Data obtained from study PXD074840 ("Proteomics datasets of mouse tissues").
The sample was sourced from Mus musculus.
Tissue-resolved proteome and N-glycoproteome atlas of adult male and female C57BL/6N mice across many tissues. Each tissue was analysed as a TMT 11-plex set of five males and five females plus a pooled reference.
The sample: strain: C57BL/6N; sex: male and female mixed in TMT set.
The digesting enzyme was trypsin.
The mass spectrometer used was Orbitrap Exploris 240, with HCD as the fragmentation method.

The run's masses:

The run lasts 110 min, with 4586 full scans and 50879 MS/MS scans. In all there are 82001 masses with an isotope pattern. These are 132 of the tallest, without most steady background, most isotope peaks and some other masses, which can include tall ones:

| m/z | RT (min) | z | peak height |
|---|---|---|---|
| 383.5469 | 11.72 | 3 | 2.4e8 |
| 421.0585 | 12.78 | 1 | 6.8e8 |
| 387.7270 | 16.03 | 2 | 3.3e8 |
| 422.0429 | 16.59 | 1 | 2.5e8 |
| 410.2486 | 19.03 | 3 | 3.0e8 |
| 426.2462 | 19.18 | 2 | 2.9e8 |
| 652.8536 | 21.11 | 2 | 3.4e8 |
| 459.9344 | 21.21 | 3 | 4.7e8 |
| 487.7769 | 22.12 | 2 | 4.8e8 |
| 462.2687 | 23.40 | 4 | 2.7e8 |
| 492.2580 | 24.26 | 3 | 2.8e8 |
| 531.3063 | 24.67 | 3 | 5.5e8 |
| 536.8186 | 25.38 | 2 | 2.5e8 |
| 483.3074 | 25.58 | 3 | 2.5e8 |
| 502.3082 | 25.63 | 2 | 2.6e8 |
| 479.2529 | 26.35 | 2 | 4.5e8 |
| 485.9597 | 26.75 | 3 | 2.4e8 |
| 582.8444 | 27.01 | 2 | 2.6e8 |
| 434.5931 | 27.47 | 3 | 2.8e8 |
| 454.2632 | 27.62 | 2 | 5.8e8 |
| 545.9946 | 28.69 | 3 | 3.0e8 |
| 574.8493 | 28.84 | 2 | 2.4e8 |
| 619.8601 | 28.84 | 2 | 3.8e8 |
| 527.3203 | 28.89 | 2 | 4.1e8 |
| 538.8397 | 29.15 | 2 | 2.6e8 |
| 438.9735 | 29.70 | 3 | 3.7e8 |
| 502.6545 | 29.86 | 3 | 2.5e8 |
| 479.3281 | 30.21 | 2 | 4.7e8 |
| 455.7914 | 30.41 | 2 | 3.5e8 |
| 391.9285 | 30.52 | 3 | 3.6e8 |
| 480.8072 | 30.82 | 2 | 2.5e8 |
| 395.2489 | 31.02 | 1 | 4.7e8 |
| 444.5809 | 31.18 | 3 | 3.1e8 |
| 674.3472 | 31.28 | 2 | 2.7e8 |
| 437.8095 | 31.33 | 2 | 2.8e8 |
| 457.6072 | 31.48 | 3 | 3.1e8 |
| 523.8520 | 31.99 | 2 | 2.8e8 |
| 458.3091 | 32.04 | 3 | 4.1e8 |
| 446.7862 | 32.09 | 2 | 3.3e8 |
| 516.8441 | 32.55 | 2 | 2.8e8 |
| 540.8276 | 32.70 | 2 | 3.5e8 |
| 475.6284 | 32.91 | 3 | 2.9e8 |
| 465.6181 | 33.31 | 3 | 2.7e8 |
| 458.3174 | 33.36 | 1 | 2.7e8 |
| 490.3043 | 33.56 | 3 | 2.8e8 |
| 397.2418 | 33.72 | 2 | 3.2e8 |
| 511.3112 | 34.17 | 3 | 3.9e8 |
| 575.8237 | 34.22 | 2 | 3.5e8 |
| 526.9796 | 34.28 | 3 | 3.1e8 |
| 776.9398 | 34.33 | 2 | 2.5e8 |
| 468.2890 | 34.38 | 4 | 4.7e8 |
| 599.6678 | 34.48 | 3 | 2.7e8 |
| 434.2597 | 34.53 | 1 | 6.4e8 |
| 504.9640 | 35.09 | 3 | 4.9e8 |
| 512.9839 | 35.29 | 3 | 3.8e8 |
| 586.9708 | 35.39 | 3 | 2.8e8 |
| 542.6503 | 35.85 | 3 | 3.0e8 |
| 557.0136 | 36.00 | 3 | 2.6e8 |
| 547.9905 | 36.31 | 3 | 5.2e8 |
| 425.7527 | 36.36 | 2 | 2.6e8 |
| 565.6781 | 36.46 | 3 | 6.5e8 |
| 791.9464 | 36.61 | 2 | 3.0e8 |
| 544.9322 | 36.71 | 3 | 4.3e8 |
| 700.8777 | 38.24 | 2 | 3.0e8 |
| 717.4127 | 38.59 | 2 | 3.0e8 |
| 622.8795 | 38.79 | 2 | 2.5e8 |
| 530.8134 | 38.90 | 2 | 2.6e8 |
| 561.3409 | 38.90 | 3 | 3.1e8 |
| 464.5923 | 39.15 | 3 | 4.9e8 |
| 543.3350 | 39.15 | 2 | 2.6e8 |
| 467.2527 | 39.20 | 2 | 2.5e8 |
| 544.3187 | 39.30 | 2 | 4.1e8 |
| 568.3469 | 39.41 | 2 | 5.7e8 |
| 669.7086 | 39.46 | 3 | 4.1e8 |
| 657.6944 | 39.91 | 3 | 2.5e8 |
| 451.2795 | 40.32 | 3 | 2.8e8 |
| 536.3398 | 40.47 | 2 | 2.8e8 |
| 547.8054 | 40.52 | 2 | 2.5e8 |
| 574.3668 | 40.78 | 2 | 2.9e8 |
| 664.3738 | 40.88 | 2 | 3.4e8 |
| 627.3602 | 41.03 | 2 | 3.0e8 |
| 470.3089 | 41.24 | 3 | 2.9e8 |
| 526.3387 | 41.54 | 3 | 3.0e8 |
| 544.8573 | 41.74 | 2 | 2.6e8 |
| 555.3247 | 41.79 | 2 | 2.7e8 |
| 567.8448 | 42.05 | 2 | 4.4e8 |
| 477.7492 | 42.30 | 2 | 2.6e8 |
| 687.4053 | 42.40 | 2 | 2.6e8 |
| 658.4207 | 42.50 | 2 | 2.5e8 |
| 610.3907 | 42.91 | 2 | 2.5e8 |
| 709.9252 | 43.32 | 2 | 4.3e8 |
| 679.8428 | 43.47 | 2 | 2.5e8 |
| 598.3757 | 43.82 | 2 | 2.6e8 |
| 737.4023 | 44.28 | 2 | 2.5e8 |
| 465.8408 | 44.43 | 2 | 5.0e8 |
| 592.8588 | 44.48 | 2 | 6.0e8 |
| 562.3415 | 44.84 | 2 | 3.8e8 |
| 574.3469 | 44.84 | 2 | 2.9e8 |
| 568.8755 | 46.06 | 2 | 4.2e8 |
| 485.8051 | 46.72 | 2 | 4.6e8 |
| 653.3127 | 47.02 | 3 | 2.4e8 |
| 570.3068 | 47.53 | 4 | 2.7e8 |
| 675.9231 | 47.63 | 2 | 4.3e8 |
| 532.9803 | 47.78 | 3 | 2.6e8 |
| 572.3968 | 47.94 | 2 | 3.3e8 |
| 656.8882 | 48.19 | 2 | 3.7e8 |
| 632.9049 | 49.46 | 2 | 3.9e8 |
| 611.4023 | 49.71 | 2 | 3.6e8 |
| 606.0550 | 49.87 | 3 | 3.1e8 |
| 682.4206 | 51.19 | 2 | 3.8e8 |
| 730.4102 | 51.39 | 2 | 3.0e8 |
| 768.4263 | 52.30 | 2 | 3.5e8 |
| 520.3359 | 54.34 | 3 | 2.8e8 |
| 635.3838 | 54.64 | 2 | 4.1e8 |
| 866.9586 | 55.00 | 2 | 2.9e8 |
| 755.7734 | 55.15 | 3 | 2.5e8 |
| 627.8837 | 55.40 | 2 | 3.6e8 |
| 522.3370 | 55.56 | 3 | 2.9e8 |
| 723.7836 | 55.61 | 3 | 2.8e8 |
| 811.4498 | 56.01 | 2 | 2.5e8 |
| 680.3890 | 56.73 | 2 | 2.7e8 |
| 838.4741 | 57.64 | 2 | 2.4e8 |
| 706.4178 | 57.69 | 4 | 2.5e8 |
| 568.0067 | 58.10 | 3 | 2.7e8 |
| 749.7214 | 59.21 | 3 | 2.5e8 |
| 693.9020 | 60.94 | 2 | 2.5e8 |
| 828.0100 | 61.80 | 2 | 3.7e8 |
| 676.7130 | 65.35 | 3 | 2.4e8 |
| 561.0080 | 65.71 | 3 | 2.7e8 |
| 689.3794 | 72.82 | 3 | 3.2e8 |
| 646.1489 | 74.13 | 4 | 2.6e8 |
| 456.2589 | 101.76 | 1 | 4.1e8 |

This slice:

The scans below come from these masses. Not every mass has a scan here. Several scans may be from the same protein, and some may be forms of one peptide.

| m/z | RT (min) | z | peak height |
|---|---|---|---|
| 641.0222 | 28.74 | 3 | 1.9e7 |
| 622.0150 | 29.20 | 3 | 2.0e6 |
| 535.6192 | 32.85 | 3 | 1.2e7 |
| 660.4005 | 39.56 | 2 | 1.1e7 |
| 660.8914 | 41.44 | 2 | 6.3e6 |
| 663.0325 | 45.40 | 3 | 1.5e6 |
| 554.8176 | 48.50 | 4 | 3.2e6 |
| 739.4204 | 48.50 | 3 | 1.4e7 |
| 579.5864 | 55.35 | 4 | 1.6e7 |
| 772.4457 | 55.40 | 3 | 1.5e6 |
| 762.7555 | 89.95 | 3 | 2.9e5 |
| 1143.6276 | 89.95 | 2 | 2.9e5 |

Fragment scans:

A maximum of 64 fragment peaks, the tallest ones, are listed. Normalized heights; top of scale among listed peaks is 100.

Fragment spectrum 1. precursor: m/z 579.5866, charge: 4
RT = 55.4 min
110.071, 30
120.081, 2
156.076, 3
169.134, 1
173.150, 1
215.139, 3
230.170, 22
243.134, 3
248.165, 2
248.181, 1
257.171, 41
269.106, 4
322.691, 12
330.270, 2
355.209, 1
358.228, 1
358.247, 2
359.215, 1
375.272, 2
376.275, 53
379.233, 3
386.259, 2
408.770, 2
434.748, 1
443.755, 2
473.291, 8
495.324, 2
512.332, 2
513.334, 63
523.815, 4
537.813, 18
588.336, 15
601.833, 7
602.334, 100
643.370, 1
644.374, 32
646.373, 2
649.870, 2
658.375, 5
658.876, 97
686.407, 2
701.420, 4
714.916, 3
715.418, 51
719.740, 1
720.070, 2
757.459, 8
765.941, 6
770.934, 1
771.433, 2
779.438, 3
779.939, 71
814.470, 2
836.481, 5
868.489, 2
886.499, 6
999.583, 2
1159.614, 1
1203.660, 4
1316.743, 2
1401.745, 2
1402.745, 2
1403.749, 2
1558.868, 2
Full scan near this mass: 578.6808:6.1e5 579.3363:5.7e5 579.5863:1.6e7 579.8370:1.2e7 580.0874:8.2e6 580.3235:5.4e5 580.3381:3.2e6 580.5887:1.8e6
Interpretation: (+229.16)-QK(+229.16)TEEELLEIMHK(+229.16)
Conf.: confident, 99%
Source protein: Carboxylesterase 1F (Ces1f, Q91WU0)
Annotated peaks: 602.33 b6++; 658.88 b7++; 779.94 b9++; 513.33 y2; 376.28 y1; 715.42 b8++; 257.17 y2++; 644.37 y3; 110.07 imm(H); 230.17 intact tag; 537.81 b5++; 322.69 y3++; 757.46 y4; 473.29 b4++; 886.50 y5; 836.48 b10++; 269.11 int(MH); 1203.66 b6; 243.13 int(EL); 215.14 int(EL-CO); 379.23 y4++; 1316.74 b7; 408.77 b3++; 999.58 y6; 649.87 b7-H2O++; 358.25 b2++; 771.43 b9-H2O++ M+1; 1558.87 b9; 443.76 y5++; 868.49 y5-H2O; 495.32 y2-H2O; 358.23 b1; 434.75 y5-H2O++; 770.93 b9-H2O++

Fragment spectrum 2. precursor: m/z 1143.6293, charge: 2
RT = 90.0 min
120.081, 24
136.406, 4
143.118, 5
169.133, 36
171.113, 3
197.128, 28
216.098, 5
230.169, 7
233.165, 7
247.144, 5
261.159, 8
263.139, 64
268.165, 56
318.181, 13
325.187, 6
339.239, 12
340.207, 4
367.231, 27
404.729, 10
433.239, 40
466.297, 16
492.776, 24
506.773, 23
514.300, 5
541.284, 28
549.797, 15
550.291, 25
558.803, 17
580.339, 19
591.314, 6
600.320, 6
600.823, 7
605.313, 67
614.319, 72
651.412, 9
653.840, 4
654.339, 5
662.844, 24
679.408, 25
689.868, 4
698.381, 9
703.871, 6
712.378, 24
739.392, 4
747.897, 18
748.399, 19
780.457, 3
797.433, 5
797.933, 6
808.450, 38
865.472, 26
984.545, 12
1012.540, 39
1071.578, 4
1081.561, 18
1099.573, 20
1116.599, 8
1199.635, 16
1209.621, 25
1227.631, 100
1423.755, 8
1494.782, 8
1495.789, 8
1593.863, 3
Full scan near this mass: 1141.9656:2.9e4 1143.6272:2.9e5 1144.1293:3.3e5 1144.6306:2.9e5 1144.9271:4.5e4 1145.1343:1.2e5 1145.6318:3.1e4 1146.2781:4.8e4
Interpretation: (+229.16)-HVNVEGFSQPVAVFLGIPF
Conf.: confident, 99%
Source protein: Carboxylesterase 1F (Ces1f, Q91WU0)
Annotated peaks: 1227.63 b9; 614.32 b9++; 605.31 b9-H2O++; 263.14 y2; 268.17 int(PVA); 433.24 y4; 1012.54 b7; 808.45 b5; 169.13 int(PV-CO); 197.13 int(PV); 367.23 b1; 865.47 b6; 679.41 b4; 1209.62 b9-H2O; 120.08 imm(F); 662.84 b10++; 712.38 b11++; 1099.57 b8; 580.34 b3; 748.40 b12++ M+1; 747.90 b12++; 1081.56 b8-H2O; 466.30 b2; 1199.64 a9; 318.18 int(AVF); 984.55 a7; 651.41 a4; 1495.79 b12 M+1; 1423.76 b11; 1494.78 b12; 261.16 int(FL); 230.17 intact tag; 233.17 int(FL-CO); 797.93 b13++ M+1; 703.87 b11-NH3++; 325.19 int(QPV); 216.10 int(SQ); 797.43 b13++; 654.34 b10-H2O++ M+1; 247.14 int(VF); 514.30 int(PVAVF); 143.12 int(VA-CO); 653.84 b10-H2O++; 739.39 b12-NH3++; 1071.58 a8; 171.11 int(VA); 1593.86 b13; 780.46 a5

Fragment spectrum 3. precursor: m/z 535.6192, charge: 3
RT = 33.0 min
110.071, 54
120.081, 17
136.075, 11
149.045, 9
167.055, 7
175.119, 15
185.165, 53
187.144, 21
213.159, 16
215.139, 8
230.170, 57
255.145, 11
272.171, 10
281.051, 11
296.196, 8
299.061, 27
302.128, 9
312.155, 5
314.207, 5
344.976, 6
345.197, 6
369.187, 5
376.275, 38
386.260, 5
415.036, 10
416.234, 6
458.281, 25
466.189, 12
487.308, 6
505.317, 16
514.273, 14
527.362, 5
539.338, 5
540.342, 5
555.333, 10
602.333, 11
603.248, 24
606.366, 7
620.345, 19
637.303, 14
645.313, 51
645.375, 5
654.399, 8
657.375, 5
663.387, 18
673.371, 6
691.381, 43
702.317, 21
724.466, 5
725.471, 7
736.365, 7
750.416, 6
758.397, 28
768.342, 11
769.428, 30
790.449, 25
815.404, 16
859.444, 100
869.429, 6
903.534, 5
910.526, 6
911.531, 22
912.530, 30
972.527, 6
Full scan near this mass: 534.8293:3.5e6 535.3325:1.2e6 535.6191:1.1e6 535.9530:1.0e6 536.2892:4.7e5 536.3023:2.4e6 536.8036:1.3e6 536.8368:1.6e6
Interpretation: (+229.16)-TTTSAVIVHC(+57.02)MR
Conf.: confident, 99%
Source protein: Carboxylesterase 1F (Ces1f, Q91WU0)
Annotated peaks: 230.17 intact tag; 110.07 imm(H); 691.38 b5; 790.45 b6; 603.25 y4; 702.32 y5; 620.35 b4; 663.39 a5; 815.40 y6; 505.32 a3; 175.12 y1; 466.19 y3; 602.33 b4-H2O; 302.13 y4++; 673.37 b5-H2O; 903.53 b7

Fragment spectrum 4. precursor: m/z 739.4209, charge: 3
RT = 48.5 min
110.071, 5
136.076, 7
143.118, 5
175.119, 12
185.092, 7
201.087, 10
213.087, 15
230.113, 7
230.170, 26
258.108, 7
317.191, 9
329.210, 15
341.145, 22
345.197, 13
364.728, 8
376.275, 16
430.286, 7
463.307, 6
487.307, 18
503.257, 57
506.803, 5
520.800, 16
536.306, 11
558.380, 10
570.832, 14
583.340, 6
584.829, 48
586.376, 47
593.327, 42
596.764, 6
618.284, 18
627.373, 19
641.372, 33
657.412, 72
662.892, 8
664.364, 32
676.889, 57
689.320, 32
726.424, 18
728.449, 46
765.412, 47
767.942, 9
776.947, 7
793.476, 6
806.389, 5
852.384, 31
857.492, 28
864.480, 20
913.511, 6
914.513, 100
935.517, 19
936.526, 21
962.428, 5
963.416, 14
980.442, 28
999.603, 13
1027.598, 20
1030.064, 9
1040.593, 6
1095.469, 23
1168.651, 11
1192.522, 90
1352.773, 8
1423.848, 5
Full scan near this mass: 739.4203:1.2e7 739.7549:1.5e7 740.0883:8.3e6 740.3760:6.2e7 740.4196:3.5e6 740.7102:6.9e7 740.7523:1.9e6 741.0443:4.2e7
Interpretation: (+229.16)-DVRPITEQIAVTAGC(+57.02)K(+229.16)
Conf.: confident, 99%
Source protein: Carboxylesterase 1F (Ces1f, Q91WU0)
Annotated peaks: 676.89 b10++; 584.83 b8++; 765.41 y5; 593.33 y3; 641.37 b9++; 664.36 y4; 230.17 intact tag; 936.53 y15++; 864.48 y6; 935.52 y7; 726.42 b11++; 520.80 b7++; 376.28 y1; 345.20 b1; 1168.65 b8; 536.31 y2; 767.94 b12-H2O++; 1352.77 b10; 230.11 int(TAG); 776.95 b12++; 793.48 b5-NH3; 583.34 b3-NH3; 1040.59 b7
Likely co-fragmented peptide: (+229.16)-SLGVAAEGLPDQYADGEAAR (3+, m/z 740.38): 175.12 y1; 317.19 y3; 430.29 b2; 487.31 b3; 503.26 y5; 586.38 b4; 618.28 y6; 657.41 b5; 689.32 y7; 728.45 b6; 852.38 y8; 857.49 b7; 914.51 b8; 980.44 y9; 1027.60 b9; 1095.47 y10; 1192.52 y11

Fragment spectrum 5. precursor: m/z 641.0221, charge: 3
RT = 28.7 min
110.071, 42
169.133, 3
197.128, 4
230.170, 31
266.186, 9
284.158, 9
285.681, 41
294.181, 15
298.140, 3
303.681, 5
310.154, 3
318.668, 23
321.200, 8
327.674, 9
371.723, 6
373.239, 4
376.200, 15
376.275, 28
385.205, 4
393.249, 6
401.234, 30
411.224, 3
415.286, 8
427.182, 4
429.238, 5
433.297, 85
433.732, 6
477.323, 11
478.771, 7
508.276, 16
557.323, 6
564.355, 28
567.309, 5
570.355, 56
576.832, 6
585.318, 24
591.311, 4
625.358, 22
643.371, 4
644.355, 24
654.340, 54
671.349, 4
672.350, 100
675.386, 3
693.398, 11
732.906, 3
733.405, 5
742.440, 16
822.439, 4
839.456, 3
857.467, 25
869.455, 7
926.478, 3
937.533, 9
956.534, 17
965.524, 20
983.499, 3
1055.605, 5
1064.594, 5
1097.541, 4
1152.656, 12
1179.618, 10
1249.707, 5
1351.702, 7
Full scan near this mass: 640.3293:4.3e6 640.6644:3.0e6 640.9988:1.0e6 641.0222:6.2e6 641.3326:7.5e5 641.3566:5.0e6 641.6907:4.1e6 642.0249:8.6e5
Interpretation: (+229.16)-GNPSSPPVVDTAHGK(+229.16)
Conf.: confident, 99%
Source protein: Carboxylesterase 1F (Ces1f, Q91WU0)
Annotated peaks: 672.35 b5; 433.30 y2; 570.36 y3; 654.34 b5-H2O; 110.07 imm(H); 285.68 y3++; 230.17 intact tag; 401.23 b2; 376.28 y1; 857.47 y6; 585.32 b4; 644.36 a5; 625.36 y10++; 965.52 b8; 956.53 y7; 508.28 int(PPVVD); 742.44 y5; 294.18 int(PPV); 1152.66 y9; 1179.62 b10; 937.53 a8; 415.29 y2-H2O; 321.20 y4++; 1351.70 b12; 478.77 y7++; 557.32 a4; 576.83 y9++; 371.72 y5++; 393.25 int(PPVV); 1064.59 b9; 1055.61 y8; 567.31 b4-H2O; 1249.71 y10; 429.24 y6++; 373.24 a2; 197.13 int(PV); 169.13 int(PV-CO); 839.46 y6-H2O; 411.22 int(PVVD)

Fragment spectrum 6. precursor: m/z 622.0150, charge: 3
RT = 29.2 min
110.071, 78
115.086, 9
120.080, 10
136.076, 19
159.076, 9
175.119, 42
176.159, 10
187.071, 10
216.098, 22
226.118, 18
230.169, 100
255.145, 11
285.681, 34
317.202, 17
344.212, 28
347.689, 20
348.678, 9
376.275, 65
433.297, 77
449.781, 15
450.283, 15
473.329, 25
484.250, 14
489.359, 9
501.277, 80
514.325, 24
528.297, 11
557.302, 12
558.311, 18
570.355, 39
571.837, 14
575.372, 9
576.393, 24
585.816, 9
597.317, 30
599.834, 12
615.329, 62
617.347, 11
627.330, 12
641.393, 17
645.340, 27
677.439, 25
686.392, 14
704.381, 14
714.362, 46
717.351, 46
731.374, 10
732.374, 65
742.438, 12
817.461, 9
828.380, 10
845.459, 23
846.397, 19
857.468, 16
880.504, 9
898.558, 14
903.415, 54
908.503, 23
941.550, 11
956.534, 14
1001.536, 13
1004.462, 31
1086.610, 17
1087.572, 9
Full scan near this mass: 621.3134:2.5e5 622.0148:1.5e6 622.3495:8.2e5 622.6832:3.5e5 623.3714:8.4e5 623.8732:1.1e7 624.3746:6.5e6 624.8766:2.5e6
Compared with scan 5, the neutral mass is about 57.02 Da lighter. Recurring here: scan 5's y1, y2, y3, y3++, y5, y6 and y7. Shifted by that mass: that scan's b2 to 344.21 (b1 here), b4 to 528.30 (b3 here), b5 to 615.33 (b4 here), b8 to 908.50 (b7 here).
Interpretation: (+229.16)-NPSSPPVVDTAHGK(+229.16)
Conf.: confident, 99%
Source protein: Carboxylesterase 1F (Ces1f, Q91WU0)
Annotated peaks: 230.17 intact tag; 110.07 imm(H); 433.30 y2; 376.28 y1; 615.33 b4; 570.36 y3; 285.68 y3++; 597.32 b4-H2O; 344.21 b1; 908.50 b7; 641.39 y4; 857.47 y6; 956.53 y7; 742.44 y5; 528.30 b3; 880.50 a7

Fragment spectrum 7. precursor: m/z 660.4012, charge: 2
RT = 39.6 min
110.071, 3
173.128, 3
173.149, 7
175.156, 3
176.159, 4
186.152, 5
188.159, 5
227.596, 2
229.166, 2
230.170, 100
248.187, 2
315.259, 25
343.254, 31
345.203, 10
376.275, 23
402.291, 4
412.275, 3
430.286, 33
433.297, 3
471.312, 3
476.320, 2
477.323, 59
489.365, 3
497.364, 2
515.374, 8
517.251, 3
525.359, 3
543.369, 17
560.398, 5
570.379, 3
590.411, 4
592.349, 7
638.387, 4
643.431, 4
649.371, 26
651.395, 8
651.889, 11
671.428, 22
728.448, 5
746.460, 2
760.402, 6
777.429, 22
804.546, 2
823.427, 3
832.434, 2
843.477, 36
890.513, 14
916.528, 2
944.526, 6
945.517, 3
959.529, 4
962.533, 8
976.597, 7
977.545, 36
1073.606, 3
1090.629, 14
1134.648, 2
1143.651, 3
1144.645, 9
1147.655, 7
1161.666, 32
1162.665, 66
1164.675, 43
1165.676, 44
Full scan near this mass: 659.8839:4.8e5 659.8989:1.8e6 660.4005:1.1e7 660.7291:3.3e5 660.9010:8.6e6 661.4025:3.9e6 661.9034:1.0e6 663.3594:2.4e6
Interpretation: (+229.16)-LSLQGDTK(+229.16)
Conf.: confident, 99%
Source protein: Carboxylesterase 1F (Ces1f, Q91WU0)
Annotated peaks: 230.17 intact tag; 477.32 y2; 977.55 y7; 843.48 b6; 430.29 b2; 343.25 b1; 649.37 y4; 315.26 a1; 376.28 y1; 777.43 y5; 671.43 b4; 543.37 b3; 890.51 y6; 651.89 precursor-NH3++; 515.37 a3; 651.40 precursor-H2O++; 592.35 y3; 944.53 b7; 760.40 y5-NH3; 728.45 b5; 402.29 a2; 643.43 a4; 959.53 y7-H2O; 412.28 b2-H2O; 525.36 b3-H2O; 916.53 a7

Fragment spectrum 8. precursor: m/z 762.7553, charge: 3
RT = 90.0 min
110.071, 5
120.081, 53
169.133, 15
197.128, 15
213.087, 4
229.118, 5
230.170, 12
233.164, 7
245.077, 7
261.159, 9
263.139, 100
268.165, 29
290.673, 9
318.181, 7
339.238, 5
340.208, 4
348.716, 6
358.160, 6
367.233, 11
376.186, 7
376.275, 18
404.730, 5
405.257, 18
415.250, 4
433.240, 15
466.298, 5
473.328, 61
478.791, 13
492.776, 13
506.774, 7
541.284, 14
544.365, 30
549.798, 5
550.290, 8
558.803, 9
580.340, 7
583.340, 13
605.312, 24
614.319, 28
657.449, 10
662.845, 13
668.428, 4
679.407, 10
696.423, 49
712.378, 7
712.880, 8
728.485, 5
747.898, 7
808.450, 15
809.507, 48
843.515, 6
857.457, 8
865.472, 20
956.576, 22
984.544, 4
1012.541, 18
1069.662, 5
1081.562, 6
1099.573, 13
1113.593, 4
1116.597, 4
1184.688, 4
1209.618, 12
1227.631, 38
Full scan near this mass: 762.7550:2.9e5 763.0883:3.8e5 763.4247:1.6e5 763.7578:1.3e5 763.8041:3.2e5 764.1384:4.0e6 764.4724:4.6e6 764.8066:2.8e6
Same neutral mass as scan 2, in a different charge state and at about the same time. Shared peaks include scan 2's b8, b9, b9++, b10++, b11++, b12++, y2 and y4.
Interpretation: (+229.16)-HVNVEGFSQPVAVFLGIPF
Conf.: confident, 99%
Source protein: Carboxylesterase 1F (Ces1f, Q91WU0)
Annotated peaks: 263.14 y2; 120.08 imm(F); 1227.63 b9; 268.17 int(PVA); 614.32 b9++; 605.31 b9-H2O++; 865.47 b6; 1012.54 b7; 808.45 b5; 197.13 int(PV); 433.24 y4; 169.13 int(PV-CO); 541.28 b8-H2O++; 662.85 b10++; 1099.57 b8; 230.17 intact tag; 1209.62 b9-H2O; 367.23 b1; 679.41 b4; 290.67 b3++; 261.16 int(FL); 712.88 b11++ M+1; 550.29 b8++; 747.90 b12++; 506.77 b7++; 712.38 b11++; 580.34 b3; 233.16 int(FL-CO); 318.18 int(AVF); 1081.56 b8-H2O; 229.12 int(VE); 404.73 b5++; 110.07 imm(H); 466.30 b2; 984.54 a7; 340.21 b4++

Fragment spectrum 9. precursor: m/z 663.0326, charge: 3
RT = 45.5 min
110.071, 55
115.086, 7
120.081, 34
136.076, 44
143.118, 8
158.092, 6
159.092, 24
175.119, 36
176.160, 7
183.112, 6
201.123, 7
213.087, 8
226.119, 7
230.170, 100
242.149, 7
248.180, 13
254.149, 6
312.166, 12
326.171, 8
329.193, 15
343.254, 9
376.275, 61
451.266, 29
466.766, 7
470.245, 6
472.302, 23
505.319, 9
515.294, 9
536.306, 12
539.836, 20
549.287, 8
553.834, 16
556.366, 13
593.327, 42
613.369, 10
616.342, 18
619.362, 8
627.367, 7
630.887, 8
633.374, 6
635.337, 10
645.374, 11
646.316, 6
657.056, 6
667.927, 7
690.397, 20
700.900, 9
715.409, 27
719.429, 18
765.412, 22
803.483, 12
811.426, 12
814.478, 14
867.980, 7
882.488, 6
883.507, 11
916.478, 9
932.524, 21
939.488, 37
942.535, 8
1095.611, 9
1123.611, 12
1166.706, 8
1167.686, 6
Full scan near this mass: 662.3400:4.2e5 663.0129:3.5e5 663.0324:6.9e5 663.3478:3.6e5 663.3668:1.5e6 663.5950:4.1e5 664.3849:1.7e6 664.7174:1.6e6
Against scan 4, this peptide measures about 229.16 Da lighter. Recurring here: that scan's y1, y2, y3 and y5. Shifted by that mass, divided by the ion's charge: that scan's b7 to 811.43, b8 to 939.49, b8++ to 470.25, b10 to 1123.61.
Interpretation: DVRPITEQIAVTAGC(+57.02)K(+229.16)
Conf.: probable, 90%
Source protein: Carboxylesterase 1F (Ces1f, Q91WU0)
Annotated peaks: 230.17 intact tag; 376.28 y1; 593.33 y3; 939.49 b8; 765.41 y5; 811.43 b7; 536.31 y2; 1123.61 b10; 1095.61 a10; 226.12 b4-NH3++; 470.25 b8++

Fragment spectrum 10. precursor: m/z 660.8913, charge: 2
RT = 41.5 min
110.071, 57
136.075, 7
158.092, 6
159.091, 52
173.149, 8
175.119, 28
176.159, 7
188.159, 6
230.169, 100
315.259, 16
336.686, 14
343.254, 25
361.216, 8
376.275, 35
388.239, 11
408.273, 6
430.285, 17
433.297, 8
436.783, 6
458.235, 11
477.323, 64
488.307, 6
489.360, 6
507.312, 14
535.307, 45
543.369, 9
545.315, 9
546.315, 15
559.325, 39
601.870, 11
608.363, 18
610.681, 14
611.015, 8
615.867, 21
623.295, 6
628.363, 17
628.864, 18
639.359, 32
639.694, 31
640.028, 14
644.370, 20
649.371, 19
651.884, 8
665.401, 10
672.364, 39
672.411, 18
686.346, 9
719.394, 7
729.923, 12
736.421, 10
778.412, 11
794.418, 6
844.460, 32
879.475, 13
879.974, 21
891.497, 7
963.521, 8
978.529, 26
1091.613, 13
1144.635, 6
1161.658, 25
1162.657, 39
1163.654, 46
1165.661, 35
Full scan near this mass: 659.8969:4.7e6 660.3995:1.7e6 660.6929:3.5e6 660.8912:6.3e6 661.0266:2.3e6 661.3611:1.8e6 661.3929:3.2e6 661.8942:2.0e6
Against scan 7, the neutral mass is about 0.98 Da heavier. Shared peaks include scan 7's b1, b2, b3, y1, y2 and y4. Moved by the same mass: that scan's b4 to 672.41, b6 to 844.46, y5 to 778.41, y6 to 891.50, y7 to 978.53.
Interpretation: (+229.16)-LSLQ(+0.98)GDTK(+229.16)
Conf.: confident, 99%
Source protein: Carboxylesterase 1F (Ces1f, Q91WU0)
Annotated peaks: 230.17 intact tag; 477.32 y2; 376.28 y1; 844.46 b6; 978.53 y7; 343.25 b1; 649.37 y4; 672.41 b4; 430.29 b2; 315.26 a1; 778.41 y5; 543.37 b3; 651.88 precursor-H2O++; 891.50 y6

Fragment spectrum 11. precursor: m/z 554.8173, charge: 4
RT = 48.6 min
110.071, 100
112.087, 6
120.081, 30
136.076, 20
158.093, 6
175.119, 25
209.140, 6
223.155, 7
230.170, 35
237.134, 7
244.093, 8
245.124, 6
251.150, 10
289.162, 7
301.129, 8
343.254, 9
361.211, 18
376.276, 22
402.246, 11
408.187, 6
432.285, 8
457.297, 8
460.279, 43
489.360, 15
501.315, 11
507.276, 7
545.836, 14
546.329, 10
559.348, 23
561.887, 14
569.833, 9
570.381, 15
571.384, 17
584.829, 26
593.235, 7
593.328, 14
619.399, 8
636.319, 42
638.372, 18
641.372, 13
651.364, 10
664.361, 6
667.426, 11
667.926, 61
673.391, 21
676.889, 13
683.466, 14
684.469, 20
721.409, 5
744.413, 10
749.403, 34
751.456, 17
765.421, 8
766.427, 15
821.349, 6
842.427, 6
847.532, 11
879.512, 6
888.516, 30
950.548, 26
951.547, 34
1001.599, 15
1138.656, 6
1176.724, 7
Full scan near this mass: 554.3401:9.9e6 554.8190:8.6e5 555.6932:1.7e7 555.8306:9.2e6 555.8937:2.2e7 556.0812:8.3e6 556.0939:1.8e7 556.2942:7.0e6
The same neutral mass as scan 4, at another charge and at about the same time. The peaks in common include that scan's b8++, b9++, b10++, y1, y3 and y4.
Interpretation: (+229.16)-DVRPITEQIAVTAGC(+57.02)K(+229.16)
Conf.: probable, 90%
Source protein: Carboxylesterase 1F (Ces1f, Q91WU0)
Annotated peaks: 230.17 intact tag; 584.83 b8++; 376.28 y1; 593.33 y3; 641.37 b9++; 676.89 b10++; 664.36 y4; 112.09 imm(R-NH3)
Likely co-fragmented peptide: (+229.16)-MVVNEGADGGQSVYHIHLHVLGGR (5+, m/z 555.69): 175.12 y1; 289.16 y3; 402.25 y4; 460.28 b2; 501.32 y5; 559.35 b3; 638.37 y6; 673.39 b4; 751.46 y7; 888.52 y8; 1001.60 y9; 1138.66 y10

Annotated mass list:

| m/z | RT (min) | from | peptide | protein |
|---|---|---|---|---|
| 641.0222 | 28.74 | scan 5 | (+229.16)-GNPSSPPVVDTAHGK(+229.16) | Ces1f |
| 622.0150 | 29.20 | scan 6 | (+229.16)-NPSSPPVVDTAHGK(+229.16) | Ces1f |
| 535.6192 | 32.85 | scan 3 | (+229.16)-TTTSAVIVHC(+57.02)MR | Ces1f |
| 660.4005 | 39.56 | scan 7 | (+229.16)-LSLQGDTK(+229.16) | Ces1f |
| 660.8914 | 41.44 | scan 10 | (+229.16)-LSLQ(+0.98)GDTK(+229.16) | Ces1f |
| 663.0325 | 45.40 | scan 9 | DVRPITEQIAVTAGC(+57.02)K(+229.16) | Ces1f |
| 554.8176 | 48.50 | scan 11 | (+229.16)-DVRPITEQIAVTAGC(+57.02)K(+229.16) | Ces1f |
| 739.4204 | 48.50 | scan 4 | (+229.16)-DVRPITEQIAVTAGC(+57.02)K(+229.16) | Ces1f |
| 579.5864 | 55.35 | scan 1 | (+229.16)-QK(+229.16)TEEELLEIMHK(+229.16) | Ces1f |
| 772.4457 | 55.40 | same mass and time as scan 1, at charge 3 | (+229.16)-QK(+229.16)TEEELLEIMHK(+229.16) | Ces1f |
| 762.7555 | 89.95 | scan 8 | (+229.16)-HVNVEGFSQPVAVFLGIPF | Ces1f |
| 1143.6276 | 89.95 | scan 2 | (+229.16)-HVNVEGFSQPVAVFLGIPF | Ces1f |

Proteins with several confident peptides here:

- Scans 1, 2, 3, 4, 5, 6, 7, 8, 9, 10 and 11: 7 peptides of Carboxylesterase 1F (Ces1f, Q91WU0). These scans cover residues 18-32, 37-55, 259-299 and 305-312 of its 561 residues.